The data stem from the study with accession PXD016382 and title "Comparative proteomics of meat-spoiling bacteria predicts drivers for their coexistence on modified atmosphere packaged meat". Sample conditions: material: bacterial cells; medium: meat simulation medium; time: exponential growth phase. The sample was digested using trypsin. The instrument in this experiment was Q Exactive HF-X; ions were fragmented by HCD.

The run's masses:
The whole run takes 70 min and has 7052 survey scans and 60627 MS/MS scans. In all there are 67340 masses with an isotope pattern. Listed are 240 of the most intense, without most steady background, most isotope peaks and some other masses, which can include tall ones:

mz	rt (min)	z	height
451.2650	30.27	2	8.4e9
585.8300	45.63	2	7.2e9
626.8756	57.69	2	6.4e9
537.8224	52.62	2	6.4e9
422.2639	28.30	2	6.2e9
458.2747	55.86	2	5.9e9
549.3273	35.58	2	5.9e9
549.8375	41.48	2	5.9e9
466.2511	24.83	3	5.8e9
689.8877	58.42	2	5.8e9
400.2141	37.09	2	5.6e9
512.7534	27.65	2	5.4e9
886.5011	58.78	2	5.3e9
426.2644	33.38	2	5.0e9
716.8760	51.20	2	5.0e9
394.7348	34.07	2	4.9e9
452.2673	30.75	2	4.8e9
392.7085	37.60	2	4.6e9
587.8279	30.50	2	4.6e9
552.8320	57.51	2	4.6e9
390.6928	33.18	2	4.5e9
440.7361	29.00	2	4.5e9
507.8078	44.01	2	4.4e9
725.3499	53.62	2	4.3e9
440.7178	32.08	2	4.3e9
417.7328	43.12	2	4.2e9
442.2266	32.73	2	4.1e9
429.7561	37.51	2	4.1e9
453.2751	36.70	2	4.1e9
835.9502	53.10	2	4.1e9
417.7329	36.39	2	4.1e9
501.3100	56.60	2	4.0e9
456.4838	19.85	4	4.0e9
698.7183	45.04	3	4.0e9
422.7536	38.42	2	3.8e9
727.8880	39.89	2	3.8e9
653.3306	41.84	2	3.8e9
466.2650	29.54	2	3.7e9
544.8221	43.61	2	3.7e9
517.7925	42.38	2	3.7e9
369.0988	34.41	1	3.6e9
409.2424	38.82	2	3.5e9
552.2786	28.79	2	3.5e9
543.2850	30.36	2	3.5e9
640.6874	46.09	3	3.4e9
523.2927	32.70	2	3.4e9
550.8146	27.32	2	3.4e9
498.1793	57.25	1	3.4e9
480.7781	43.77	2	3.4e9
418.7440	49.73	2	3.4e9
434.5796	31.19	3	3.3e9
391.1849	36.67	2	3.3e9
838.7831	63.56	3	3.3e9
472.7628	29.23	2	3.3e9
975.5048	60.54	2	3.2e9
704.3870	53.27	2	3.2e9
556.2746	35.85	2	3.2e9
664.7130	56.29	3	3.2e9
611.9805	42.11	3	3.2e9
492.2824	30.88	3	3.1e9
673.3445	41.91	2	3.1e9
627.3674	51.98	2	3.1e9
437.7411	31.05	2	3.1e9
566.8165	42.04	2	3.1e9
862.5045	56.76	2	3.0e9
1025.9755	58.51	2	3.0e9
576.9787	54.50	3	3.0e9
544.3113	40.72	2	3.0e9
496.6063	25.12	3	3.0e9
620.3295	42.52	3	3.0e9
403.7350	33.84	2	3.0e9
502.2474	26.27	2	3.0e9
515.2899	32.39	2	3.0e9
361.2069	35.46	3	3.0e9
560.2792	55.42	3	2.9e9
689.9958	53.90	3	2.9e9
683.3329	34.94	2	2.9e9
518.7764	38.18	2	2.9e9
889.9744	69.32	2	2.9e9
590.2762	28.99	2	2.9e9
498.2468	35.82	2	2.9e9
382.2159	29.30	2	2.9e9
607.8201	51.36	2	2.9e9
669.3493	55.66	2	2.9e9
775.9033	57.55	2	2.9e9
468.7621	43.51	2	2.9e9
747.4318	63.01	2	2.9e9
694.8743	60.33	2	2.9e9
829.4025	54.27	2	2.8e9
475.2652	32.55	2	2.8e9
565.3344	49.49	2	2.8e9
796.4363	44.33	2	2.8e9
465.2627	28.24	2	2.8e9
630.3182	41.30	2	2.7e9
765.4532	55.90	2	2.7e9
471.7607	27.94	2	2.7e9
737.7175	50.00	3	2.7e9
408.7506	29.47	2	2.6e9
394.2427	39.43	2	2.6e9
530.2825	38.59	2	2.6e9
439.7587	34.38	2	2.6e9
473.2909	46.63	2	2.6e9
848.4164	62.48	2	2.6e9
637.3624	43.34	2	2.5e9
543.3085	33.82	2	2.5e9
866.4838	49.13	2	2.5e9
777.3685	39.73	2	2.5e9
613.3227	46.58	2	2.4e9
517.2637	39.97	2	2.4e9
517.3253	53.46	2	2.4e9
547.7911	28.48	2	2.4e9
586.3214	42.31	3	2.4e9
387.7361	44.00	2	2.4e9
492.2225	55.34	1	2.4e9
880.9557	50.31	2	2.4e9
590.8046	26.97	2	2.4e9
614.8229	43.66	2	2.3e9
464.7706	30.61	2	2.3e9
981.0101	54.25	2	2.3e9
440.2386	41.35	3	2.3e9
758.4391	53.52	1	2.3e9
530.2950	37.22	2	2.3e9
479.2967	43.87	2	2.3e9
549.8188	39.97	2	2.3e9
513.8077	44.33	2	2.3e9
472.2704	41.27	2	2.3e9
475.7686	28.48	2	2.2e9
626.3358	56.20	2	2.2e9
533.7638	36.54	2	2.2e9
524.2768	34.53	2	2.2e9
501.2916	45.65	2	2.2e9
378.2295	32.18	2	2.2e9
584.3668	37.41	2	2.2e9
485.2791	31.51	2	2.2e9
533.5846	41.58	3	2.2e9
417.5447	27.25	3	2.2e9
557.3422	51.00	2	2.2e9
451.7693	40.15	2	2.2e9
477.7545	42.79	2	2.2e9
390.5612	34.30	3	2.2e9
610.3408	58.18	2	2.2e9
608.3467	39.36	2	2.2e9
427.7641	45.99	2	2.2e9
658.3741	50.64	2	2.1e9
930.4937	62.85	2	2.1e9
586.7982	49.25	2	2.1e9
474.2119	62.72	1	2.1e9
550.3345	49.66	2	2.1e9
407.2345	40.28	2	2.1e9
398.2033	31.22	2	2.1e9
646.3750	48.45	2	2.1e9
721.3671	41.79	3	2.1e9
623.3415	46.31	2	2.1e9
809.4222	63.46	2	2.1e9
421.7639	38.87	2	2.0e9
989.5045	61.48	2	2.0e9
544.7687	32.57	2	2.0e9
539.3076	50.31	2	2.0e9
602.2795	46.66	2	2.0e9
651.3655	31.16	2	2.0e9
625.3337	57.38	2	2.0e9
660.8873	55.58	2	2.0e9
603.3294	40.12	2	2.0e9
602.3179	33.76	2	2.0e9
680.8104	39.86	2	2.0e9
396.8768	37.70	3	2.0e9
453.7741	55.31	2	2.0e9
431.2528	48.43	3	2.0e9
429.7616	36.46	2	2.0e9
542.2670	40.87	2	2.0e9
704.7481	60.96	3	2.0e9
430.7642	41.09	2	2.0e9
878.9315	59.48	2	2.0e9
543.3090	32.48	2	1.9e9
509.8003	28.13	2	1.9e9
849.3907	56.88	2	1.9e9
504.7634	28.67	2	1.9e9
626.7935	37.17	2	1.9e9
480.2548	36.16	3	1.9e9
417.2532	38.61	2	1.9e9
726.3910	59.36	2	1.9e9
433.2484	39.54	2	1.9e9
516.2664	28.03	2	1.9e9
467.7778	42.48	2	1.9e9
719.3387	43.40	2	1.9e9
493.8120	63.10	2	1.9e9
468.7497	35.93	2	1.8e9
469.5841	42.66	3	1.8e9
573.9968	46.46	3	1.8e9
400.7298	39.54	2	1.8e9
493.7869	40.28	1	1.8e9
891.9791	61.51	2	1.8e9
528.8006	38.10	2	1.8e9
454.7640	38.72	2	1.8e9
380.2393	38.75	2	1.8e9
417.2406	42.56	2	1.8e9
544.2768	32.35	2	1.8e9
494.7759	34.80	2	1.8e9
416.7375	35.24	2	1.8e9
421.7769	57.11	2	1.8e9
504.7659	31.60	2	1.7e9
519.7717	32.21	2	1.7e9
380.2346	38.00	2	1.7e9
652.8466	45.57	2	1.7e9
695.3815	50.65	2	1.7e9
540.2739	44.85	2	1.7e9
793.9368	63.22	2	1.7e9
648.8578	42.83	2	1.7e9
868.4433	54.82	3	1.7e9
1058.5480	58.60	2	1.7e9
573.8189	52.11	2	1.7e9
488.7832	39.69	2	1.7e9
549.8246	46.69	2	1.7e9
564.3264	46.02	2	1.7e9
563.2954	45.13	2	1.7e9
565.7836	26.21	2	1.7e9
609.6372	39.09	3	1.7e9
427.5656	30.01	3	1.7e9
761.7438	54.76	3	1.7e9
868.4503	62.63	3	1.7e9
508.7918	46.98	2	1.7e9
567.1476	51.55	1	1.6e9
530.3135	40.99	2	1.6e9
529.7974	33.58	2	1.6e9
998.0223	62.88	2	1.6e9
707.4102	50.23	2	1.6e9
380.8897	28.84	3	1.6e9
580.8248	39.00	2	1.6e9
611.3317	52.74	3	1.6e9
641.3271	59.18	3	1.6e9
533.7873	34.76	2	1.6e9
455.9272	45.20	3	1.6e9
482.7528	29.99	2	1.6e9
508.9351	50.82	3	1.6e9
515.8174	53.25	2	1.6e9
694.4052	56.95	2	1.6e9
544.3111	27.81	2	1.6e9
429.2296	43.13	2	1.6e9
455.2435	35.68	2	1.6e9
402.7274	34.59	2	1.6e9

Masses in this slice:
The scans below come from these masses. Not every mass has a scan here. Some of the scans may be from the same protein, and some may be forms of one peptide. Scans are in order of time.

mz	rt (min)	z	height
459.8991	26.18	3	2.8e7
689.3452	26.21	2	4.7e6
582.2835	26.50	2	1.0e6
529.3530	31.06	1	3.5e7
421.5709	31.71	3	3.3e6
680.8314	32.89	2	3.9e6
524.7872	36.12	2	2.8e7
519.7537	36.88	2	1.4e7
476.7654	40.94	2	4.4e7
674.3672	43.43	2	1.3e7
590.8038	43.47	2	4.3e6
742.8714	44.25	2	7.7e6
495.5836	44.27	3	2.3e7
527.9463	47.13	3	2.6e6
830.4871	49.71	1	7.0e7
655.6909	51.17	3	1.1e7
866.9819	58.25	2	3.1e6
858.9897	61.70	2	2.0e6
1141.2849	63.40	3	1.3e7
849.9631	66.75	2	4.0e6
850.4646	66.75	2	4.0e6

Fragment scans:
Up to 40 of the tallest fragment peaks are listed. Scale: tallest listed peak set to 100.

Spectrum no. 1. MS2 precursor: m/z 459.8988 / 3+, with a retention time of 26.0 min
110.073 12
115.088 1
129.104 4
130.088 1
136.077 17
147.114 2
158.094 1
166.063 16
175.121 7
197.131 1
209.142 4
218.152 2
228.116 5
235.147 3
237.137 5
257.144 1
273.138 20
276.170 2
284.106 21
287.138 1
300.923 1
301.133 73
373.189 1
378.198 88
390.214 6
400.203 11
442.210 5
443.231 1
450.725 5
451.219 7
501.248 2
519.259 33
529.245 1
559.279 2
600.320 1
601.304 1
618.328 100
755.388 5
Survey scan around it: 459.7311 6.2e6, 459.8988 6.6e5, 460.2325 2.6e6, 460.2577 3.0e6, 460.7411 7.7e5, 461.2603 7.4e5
Proposed peptide: QINDGKYPEDAK
Match confidence: 90%
From: Trehalose operon repressor (treR, A0AB35G1P9)
Peak identities: {"147.114": "y1", "218.152": "y2", "559.279": "y5", "130.088": "y1-17", "136.077": "imm. Y"}

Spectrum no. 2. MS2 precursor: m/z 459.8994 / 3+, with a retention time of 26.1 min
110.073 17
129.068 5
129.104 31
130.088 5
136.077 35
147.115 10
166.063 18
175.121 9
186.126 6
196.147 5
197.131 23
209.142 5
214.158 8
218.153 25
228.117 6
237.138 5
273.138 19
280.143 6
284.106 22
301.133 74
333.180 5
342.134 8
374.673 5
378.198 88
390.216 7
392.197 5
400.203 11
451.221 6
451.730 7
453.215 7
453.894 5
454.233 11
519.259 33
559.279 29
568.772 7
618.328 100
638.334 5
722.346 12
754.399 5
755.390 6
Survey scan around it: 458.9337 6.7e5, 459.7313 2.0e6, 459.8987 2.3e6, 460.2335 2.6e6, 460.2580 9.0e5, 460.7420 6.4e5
Same precursor as scan 1 and at about the same time. Shared peaks include that scan's y1, y2 and y5.
Proposed peptide: QINDGKYPEDAK
Match confidence: 99%
From: Trehalose operon repressor (treR, A0AB35G1P9)
Peak identities: {"147.115": "y1", "218.153": "y2", "333.180": "y3", "559.279": "y5", "280.143": "y5(2+)", "722.346": "y6", "454.233": "y8(2+)", "568.772": "y10(2+)", "129.104": "y1-18", "130.088": "y1-17", "453.215": "b4-18", "638.334": "b6-18", "214.158": "a2", "453.894": "precursor-18(3+)", "342.134": "internal PED", "136.077": "imm. Y"}

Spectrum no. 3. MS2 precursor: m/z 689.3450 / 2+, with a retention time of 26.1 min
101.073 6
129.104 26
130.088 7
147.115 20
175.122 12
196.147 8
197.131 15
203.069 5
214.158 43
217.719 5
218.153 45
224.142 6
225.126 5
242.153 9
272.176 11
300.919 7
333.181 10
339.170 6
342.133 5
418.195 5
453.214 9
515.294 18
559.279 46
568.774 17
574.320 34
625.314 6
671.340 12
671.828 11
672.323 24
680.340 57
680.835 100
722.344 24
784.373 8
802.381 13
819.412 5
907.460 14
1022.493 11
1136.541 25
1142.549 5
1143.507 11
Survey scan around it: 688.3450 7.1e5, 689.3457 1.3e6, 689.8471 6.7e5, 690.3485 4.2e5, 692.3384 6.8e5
The same neutral mass as scan 1, in a different charge state and at about the same time. Recurring here: that scan's y1, y2 and y5.
Proposed peptide: QINDGKYPEDAK
Match confidence: 99%
From: Trehalose operon repressor (treR, A0AB35G1P9)
Peak identities: {"147.115": "y1", "218.153": "y2", "333.181": "y3", "559.279": "y5", "722.344": "y6", "907.460": "y8", "1022.493": "y9", "1136.541": "y10", "568.774": "y10(2+)", "625.314": "y11(2+)", "242.153": "b2", "819.412": "b7", "129.104": "y1-18", "130.088": "y1-17", "224.142": "b2-18", "225.126": "b2-17", "339.170": "b3-17", "453.214": "b4-18", "802.381": "b7-17", "1143.507": "b10-17", "101.073": "a1", "214.158": "a2", "680.340": "precursor-18(2+)", "680.835": "precursor-17(2+)", "342.133": "internal PED"}

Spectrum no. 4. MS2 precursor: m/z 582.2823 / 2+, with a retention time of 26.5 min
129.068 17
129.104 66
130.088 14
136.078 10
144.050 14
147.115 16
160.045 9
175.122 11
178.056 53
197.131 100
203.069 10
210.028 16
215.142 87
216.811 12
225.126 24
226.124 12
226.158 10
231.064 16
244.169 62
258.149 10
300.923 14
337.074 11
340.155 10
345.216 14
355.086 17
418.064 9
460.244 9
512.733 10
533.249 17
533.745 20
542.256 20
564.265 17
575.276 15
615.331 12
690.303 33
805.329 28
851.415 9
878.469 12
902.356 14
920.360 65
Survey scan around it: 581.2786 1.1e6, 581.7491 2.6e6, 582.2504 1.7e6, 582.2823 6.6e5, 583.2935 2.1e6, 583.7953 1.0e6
Proposed peptide: unassigned

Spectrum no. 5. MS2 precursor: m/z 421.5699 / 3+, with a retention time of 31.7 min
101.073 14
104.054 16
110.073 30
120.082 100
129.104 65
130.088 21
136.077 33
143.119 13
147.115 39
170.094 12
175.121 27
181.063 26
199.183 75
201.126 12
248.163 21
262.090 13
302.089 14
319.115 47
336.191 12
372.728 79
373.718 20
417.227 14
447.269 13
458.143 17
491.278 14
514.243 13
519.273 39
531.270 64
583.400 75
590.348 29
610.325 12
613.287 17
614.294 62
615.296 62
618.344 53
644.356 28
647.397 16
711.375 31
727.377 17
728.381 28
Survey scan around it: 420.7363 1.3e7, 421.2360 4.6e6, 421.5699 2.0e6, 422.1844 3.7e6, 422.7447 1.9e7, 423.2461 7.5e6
Proposed peptide: GRGTFVINQNR via the M+1 peak
Match confidence: 99%
From: Trehalose operon repressor (treR, A0AB35G1P9)
Peak identities: {"175.121": "y1", "417.227": "y3", "531.270": "y4", "644.356": "y5", "519.273": "b5", "618.344": "b6", "514.243": "y4-17", "491.278": "a5", "590.348": "a6", "101.073": "imm. Q", "120.082": "imm. F"}

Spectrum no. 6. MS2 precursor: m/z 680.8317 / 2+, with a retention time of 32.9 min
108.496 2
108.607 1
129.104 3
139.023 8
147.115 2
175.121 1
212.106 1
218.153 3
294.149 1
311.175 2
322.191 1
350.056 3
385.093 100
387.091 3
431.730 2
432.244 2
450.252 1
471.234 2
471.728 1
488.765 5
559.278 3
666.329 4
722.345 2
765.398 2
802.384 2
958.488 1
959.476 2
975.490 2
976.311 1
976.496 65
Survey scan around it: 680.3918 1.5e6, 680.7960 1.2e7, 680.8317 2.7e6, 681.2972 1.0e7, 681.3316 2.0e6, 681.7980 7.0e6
Against scan 1, this peptide measures about 17.03 Da lighter. Shared peaks include that scan's y1, y2 and y5.
Proposed peptide: [-17.0265]-QINDGKYPEDAK
Match confidence: 90%
From: Trehalose operon repressor (treR, A0AB35G1P9)
Peak identities: {"147.115": "y1", "218.153": "y2", "559.278": "y5", "722.345": "y6", "802.384": "b7", "129.104": "y1-18", "311.175": "a3"}

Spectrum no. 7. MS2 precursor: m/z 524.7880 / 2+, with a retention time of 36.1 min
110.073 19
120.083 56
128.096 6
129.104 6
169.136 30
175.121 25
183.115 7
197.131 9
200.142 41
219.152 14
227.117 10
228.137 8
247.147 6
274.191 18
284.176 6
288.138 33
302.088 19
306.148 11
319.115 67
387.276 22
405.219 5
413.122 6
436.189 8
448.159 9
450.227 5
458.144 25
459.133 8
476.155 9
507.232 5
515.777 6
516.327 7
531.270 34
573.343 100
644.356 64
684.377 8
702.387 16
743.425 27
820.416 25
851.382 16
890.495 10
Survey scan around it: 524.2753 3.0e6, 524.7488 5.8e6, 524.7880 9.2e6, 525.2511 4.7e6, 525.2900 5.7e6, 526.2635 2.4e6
Proposed peptide: GTFVINQNR
Match confidence: 99%
From: Trehalose operon repressor (treR, A0AB35G1P9)
Peak identities: {"175.121": "y1", "531.270": "y4", "644.356": "y5", "743.425": "y6", "890.495": "y7", "306.148": "b3", "405.219": "b4", "288.138": "b3-18", "515.777": "precursor-18(2+)", "120.083": "imm. F"}

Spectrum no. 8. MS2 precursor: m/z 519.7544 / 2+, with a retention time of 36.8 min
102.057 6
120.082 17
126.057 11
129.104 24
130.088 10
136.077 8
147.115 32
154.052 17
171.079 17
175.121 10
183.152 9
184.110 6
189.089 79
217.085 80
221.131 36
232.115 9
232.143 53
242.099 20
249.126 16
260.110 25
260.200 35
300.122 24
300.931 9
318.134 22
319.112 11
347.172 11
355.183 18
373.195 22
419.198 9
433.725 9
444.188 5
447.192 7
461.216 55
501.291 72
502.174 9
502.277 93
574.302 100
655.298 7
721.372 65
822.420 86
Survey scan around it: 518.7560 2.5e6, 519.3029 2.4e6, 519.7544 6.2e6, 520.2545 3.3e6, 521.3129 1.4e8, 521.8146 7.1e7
Proposed peptide: SETFLNDGR
Match confidence: 99%
From: Trehalose operon repressor (treR, A0AB35G1P9)
Peak identities: {"175.121": "y1", "232.143": "y2", "347.172": "y3", "461.216": "y4", "574.302": "y5", "721.372": "y6", "822.420": "y7", "217.085": "b2", "318.134": "b3", "444.188": "y4-17", "300.122": "b3-18", "447.192": "b4-18", "189.089": "a2", "221.131": "internal TF-28", "249.126": "internal TF", "102.057": "imm. E", "120.082": "imm. F"}

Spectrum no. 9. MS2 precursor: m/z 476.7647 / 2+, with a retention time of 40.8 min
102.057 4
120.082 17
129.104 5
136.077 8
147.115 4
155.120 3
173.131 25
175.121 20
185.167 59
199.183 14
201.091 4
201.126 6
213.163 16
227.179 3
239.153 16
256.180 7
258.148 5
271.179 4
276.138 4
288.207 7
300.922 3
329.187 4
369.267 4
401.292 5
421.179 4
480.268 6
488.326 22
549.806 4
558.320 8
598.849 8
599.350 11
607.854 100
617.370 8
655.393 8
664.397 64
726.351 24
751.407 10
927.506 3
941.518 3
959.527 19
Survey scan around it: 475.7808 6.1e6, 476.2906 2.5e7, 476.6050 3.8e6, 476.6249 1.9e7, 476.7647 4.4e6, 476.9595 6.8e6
Proposed peptide: IISFTESR
Match confidence: 75%
From: Trehalose operon repressor (treR, A0AB35G1P9), if the peptide is right
Peak identities: {"175.121": "y1", "726.351": "y6", "227.179": "b2", "199.183": "a2", "120.082": "imm. F"}

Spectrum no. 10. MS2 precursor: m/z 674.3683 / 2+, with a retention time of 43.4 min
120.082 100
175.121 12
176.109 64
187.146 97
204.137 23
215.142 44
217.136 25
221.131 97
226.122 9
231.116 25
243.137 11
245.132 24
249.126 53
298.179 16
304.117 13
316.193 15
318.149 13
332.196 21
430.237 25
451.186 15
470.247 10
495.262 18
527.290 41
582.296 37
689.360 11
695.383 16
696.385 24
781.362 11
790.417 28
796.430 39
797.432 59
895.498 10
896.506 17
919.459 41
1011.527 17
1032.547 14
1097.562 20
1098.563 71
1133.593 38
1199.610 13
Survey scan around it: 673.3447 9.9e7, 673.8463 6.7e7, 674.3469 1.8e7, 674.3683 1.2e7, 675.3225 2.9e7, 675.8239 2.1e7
Proposed peptide: TITIETANTLDR
Match confidence: 99%
From: Trehalose operon repressor (treR, A0AB35G1P9)
Peak identities: {"175.121": "y1", "689.360": "y6", "790.417": "y7", "919.459": "y8", "1032.547": "y9", "1133.593": "y10", "215.142": "b2", "316.193": "b3", "298.179": "b3-18", "187.146": "a2"}
Likely interfering peptide: FTSDVTLSYQGK, 2+, precursor 673.34. Ions: y2 204.137, b2 249.126, y3 332.196, b4 451.186, y4 495.262, y5 582.296, y6 695.383, y7 796.430, y8 895.498, y10 1097.562

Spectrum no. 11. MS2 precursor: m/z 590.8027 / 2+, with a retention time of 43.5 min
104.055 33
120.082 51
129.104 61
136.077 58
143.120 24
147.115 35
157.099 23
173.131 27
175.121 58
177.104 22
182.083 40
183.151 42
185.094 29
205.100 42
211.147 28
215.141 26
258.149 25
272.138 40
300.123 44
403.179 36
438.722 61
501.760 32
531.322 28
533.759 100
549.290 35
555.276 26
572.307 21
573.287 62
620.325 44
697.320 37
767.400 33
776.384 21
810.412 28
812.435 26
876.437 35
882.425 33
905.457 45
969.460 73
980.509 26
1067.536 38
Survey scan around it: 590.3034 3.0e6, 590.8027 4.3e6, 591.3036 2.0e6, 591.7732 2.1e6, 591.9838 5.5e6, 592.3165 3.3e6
Proposed peptide: LPSDFALM[+15.9949]NR via the M+1 peak
Match confidence: 99%
From: Trehalose operon repressor (treR, A0AB35G1P9)
Peak identities: {"175.121": "y1", "549.290": "y4", "620.325": "y5", "767.400": "y6", "882.425": "y7", "969.460": "y8", "533.759": "y9(2+)", "211.147": "b2", "272.138": "y2-17", "905.457": "y8-64", "501.760": "y9-64(2+)", "183.151": "a2", "300.123": "internal PSD", "104.055": "imm. M", "120.082": "imm. F"}

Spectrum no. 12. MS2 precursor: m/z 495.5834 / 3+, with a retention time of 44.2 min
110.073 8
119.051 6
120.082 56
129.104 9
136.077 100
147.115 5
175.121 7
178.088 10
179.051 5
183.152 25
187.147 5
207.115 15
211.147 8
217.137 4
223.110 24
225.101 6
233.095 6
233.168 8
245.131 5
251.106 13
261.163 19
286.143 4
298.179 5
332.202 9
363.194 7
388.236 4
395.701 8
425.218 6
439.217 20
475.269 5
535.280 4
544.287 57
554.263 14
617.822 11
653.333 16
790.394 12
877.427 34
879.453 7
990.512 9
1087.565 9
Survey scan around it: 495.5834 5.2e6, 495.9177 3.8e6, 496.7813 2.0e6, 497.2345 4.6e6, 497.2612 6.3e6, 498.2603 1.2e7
Proposed peptide: YSFPISHVESYR
Match confidence: 99%
From: Trehalose operon repressor (treR, A0AB35G1P9)
Peak identities: {"175.121": "y1", "425.218": "y3", "554.263": "y4", "653.333": "y5", "790.394": "y6", "395.701": "y6(2+)", "877.427": "y7", "439.217": "y7(2+)", "990.512": "y8", "1087.565": "y9", "544.287": "y9(2+)", "363.194": "y9(3+)", "617.822": "y10(2+)", "251.106": "b2", "535.280": "y9-18(2+)", "233.095": "b2-18", "223.110": "a2", "183.152": "internal PI-28", "211.147": "internal PI", "217.137": "internal FP-28", "225.101": "internal SH", "245.131": "internal FP", "298.179": "internal PIS", "110.073": "imm. H", "120.082": "imm. F", "136.077": "imm. Y"}

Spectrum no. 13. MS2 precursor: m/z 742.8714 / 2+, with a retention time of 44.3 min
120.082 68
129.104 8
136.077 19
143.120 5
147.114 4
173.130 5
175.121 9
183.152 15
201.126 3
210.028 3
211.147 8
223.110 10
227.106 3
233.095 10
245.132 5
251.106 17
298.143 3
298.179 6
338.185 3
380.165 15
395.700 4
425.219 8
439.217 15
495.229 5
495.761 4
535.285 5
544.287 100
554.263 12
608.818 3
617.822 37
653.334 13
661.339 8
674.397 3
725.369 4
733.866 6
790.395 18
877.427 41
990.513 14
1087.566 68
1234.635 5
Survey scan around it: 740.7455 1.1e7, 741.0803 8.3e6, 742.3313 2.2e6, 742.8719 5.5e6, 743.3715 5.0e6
Same neutral mass as scan 12, in a different charge state and at about the same time. The peaks in common include scan 12's y6, y6(2+), y7, y7(2+), y8, y9, y9(2+) and y10(2+).
Proposed peptide: YSFPISHVESYR
Match confidence: 99%
From: Trehalose operon repressor (treR, A0AB35G1P9)
Peak identities: {"175.121": "y1", "338.185": "y2", "425.219": "y3", "554.263": "y4", "653.334": "y5", "790.395": "y6", "395.700": "y6(2+)", "877.427": "y7", "439.217": "y7(2+)", "990.513": "y8", "495.761": "y8(2+)", "1087.566": "y9", "544.287": "y9(2+)", "1234.635": "y10", "617.822": "y10(2+)", "661.339": "y11(2+)", "251.106": "b2", "495.229": "b4", "535.285": "y9-18(2+)", "608.818": "y10-18(2+)", "233.095": "b2-18", "380.165": "b3-18", "223.110": "a2", "733.866": "precursor-18(2+)", "173.130": "internal IS-28", "183.152": "internal PI-28", "201.126": "internal IS", "211.147": "internal PI", "245.132": "internal FP", "298.179": "internal PIS", "120.082": "imm. F", "136.077": "imm. Y"}

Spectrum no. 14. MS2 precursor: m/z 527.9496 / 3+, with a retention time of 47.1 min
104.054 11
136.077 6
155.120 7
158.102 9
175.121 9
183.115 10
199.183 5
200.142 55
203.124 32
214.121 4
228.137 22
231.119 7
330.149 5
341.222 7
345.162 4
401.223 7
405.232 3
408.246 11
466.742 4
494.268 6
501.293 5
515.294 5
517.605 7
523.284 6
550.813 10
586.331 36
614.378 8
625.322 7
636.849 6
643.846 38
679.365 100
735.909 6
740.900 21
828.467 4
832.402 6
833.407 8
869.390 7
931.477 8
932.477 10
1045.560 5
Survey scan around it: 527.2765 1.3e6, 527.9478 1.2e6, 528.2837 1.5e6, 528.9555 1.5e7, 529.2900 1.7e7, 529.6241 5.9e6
Proposed peptide: KAVAMLVDEGYVMR
Match confidence: 98%
From: Trehalose operon repressor (treR, A0AB35G1P9)
Peak identities: {"175.121": "y1", "405.232": "y3", "203.124": "y3(2+)", "625.322": "y5", "869.390": "y7", "200.142": "b2", "501.293": "b5", "614.378": "b6", "828.467": "b8", "183.115": "b2-17", "104.054": "imm. M", "136.077": "imm. Y"}

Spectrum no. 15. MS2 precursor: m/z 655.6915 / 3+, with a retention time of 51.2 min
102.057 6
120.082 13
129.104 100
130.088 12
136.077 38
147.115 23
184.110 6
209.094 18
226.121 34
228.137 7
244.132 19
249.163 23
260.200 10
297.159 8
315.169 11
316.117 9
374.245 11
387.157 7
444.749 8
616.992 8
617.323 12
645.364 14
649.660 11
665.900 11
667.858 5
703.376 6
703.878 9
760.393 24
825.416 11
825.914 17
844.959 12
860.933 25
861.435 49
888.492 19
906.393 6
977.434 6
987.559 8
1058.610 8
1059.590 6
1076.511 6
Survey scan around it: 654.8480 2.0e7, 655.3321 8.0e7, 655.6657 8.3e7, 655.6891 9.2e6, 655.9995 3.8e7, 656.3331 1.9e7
Proposed peptide: YLDNEPVIIDRDYVLK
Match confidence: 90%
From: Trehalose operon repressor (treR, A0AB35G1P9)
Peak identities: {"147.115": "y1", "260.200": "y2", "665.900": "y11(2+)", "844.959": "y14(2+)", "129.104": "y1-18", "130.088": "y1-17", "249.163": "a2", "102.057": "imm. E", "136.077": "imm. Y"}

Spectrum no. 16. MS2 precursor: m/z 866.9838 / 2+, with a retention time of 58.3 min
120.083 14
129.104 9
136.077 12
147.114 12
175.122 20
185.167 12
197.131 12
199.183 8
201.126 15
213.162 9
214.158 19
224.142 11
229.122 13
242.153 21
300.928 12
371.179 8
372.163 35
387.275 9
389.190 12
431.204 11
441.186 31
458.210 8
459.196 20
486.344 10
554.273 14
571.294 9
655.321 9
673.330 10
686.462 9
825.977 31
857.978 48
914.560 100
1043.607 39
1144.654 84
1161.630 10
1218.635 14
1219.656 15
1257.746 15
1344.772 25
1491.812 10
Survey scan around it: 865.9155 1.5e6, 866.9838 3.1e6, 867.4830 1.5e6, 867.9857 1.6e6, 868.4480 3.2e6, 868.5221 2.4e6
Proposed peptide: QLM[+15.9949]SLTEPMSIVVIR
Match confidence: 99%
From: Trehalose operon repressor (treR, A0AB35G1P9)
Peak identities: {"175.122": "y1", "387.275": "y3", "486.344": "y4", "686.462": "y6", "914.560": "y8", "1043.607": "y9", "1144.654": "y10", "1257.746": "y11", "1344.772": "y12", "1491.812": "y13", "242.153": "b2", "389.190": "b3", "224.142": "b2-18", "371.179": "b3-18", "372.163": "b3-17", "458.210": "b4-18", "459.196": "b4-17", "571.294": "b5-18", "673.330": "b6-17", "214.158": "a2", "857.978": "precursor-18(2+)", "185.167": "internal IV-28", "201.126": "internal SL", "213.162": "internal IV"}

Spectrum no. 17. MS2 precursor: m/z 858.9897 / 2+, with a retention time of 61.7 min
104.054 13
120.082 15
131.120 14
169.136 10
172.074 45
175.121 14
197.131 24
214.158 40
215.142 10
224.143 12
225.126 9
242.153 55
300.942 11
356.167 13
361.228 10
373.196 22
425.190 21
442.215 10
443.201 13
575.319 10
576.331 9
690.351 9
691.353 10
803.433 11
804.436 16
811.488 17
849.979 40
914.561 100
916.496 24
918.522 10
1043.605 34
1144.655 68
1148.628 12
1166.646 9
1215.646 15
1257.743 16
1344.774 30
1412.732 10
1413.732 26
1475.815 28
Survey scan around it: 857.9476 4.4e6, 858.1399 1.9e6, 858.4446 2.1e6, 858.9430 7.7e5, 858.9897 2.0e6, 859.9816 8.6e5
Against scan 16, this peptide measures about 15.99 Da lighter. Recurring here: that scan's b2, y1, y8, y9, y10, y11 and y12. Shifted by that mass: that scan's b3 to 373.196, y13 to 1475.815.
Proposed peptide: QLMSLTEPMSIVVIR
Match confidence: 90%
From: Trehalose operon repressor (treR, A0AB35G1P9)
Peak identities: {"175.121": "y1", "914.561": "y8", "1043.605": "y9", "1144.655": "y10", "1257.743": "y11", "1344.774": "y12", "1475.815": "y13", "242.153": "b2", "373.196": "b3", "224.143": "b2-18", "225.126": "b2-17", "356.167": "b3-17", "442.215": "b4-18", "443.201": "b4-17", "1412.732": "b13-17", "214.158": "a2", "849.979": "precursor-18(2+)", "197.131": "internal LT-18", "215.142": "internal LT", "104.054": "imm. M"}

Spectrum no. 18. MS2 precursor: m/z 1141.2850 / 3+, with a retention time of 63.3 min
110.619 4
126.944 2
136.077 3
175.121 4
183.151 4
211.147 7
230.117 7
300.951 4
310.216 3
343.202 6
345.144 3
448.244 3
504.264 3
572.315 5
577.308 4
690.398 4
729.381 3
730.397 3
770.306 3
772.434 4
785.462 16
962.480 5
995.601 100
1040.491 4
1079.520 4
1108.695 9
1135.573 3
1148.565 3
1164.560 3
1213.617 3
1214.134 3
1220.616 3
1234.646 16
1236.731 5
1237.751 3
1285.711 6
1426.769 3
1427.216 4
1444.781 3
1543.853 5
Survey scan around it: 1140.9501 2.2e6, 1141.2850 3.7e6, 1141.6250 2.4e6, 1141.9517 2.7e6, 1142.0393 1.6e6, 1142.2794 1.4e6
Proposed peptide: TQLYAISDKDVPLVFDYSEQIPLPATEIVR via the M+1 peak
Match confidence: 90%
From: Trehalose operon repressor (treR, A0AB35G1P9)
Peak identities: {"175.121": "y1", "785.462": "y7", "995.601": "y9", "1108.695": "y10", "1236.731": "y11", "230.117": "b2", "343.202": "b3", "577.308": "b5", "690.398": "b6", "1135.573": "b10", "1234.646": "b11", "1444.781": "b13", "1543.853": "b14", "772.434": "b14(2+)", "1213.617": "b21(2+)", "1426.769": "b13-18", "1148.565": "b20-17(2+)", "183.151": "internal PL-28", "211.147": "internal PL", "310.216": "internal VPL", "345.144": "internal SEQ", "572.315": "internal PLVFD", "136.077": "imm. Y"}

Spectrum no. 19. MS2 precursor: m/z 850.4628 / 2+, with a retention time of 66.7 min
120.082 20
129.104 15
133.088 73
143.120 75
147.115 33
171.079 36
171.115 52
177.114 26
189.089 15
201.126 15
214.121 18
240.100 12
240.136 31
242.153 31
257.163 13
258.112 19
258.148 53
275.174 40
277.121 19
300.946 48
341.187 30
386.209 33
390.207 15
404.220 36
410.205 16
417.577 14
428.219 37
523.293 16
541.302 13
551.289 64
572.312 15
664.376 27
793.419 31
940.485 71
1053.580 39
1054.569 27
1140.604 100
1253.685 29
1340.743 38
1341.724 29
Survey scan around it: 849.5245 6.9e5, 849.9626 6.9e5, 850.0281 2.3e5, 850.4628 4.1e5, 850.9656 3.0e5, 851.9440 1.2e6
Proposed peptide: GLSTSLSLFELFEQK via the M+1 peak
Match confidence: 98%
From: Trehalose operon repressor (treR, A0AB35G1P9)
Peak identities: {"147.115": "y1", "275.174": "y2", "404.220": "y3", "551.289": "y4", "664.376": "y5", "793.419": "y6", "940.485": "y7", "1053.580": "y8", "1140.604": "y9", "1253.685": "y10", "1340.743": "y11", "171.115": "b2", "258.148": "b3", "129.104": "y1-18", "257.163": "y2-18", "386.209": "y3-18", "240.136": "b3-18", "341.187": "b4-18", "428.219": "b5-18", "541.302": "b6-18", "143.120": "a2", "171.079": "internal ST-18", "189.089": "internal ST", "201.126": "internal LS", "240.100": "internal EQ-18", "258.112": "internal EQ", "277.121": "internal FE", "390.207": "internal LFE", "120.082": "imm. F"}

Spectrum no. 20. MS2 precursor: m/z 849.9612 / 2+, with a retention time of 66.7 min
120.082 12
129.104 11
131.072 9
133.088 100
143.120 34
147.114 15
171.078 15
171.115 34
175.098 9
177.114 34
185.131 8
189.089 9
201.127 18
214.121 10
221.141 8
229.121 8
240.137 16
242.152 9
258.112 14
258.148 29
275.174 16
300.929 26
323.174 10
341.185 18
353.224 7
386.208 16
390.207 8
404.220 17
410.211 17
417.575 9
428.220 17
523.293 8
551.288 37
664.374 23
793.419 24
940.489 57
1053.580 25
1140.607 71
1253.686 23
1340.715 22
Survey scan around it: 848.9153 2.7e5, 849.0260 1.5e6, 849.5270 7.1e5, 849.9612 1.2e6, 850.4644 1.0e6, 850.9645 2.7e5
Proposed peptide: GLSTSLSLFELFEQK
Match confidence: 98%
From: Trehalose operon repressor (treR, A0AB35G1P9)
Peak identities: {"147.114": "y1", "275.174": "y2", "404.220": "y3", "551.288": "y4", "664.374": "y5", "793.419": "y6", "940.489": "y7", "1053.580": "y8", "1140.607": "y9", "1253.686": "y10", "1340.715": "y11", "171.115": "b2", "258.148": "b3", "129.104": "y1-18", "386.208": "y3-18", "240.137": "b3-18", "341.185": "b4-18", "428.220": "b5-18", "143.120": "a2", "171.078": "internal ST-18", "189.089": "internal ST", "201.127": "internal LS", "258.112": "internal EQ", "390.207": "internal LFE", "120.082": "imm. F"}

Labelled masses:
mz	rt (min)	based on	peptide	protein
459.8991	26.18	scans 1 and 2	QINDGKYPEDAK	treR
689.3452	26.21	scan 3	QINDGKYPEDAK	treR
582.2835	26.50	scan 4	unlabelled	-
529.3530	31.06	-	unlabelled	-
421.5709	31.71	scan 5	GRGTFVINQNR via the M+1 peak	treR
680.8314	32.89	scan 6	[-17.0265]-QINDGKYPEDAK	treR
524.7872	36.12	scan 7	GTFVINQNR	treR
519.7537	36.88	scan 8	SETFLNDGR	treR
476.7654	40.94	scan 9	IISFTESR (uncertain)	treR, if the peptide is right
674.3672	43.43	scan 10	TITIETANTLDR	treR
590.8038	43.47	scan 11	LPSDFALM[+15.9949]NR via the M+1 peak	treR
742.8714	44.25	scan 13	YSFPISHVESYR	treR
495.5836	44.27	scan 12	YSFPISHVESYR	treR
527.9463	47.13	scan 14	KAVAMLVDEGYVMR	treR
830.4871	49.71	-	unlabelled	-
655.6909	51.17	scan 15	YLDNEPVIIDRDYVLK	treR
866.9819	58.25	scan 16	QLM[+15.9949]SLTEPMSIVVIR	treR
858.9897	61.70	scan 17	QLMSLTEPMSIVVIR	treR
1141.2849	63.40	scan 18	TQLYAISDKDVPLVFDYSEQIPLPATEIVR via the M+1 peak	treR
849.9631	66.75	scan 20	GLSTSLSLFELFEQK	treR
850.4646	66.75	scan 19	GLSTSLSLFELFEQK via the M+1 peak	treR

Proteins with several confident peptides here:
- Scans 1, 2, 3, 5, 6, 7, 8, 10, 11, 12, 13, 14, 15, 16, 17, 18, 19 and 20: 12 peptides of Trehalose operon repressor (treR, A0AB35G1P9). These scans cover residues 14-35, 45-58, 61-83, 95-124, 127-142, 150-164 and 175-210 of its 233 residues. Scan 9 may belong here too.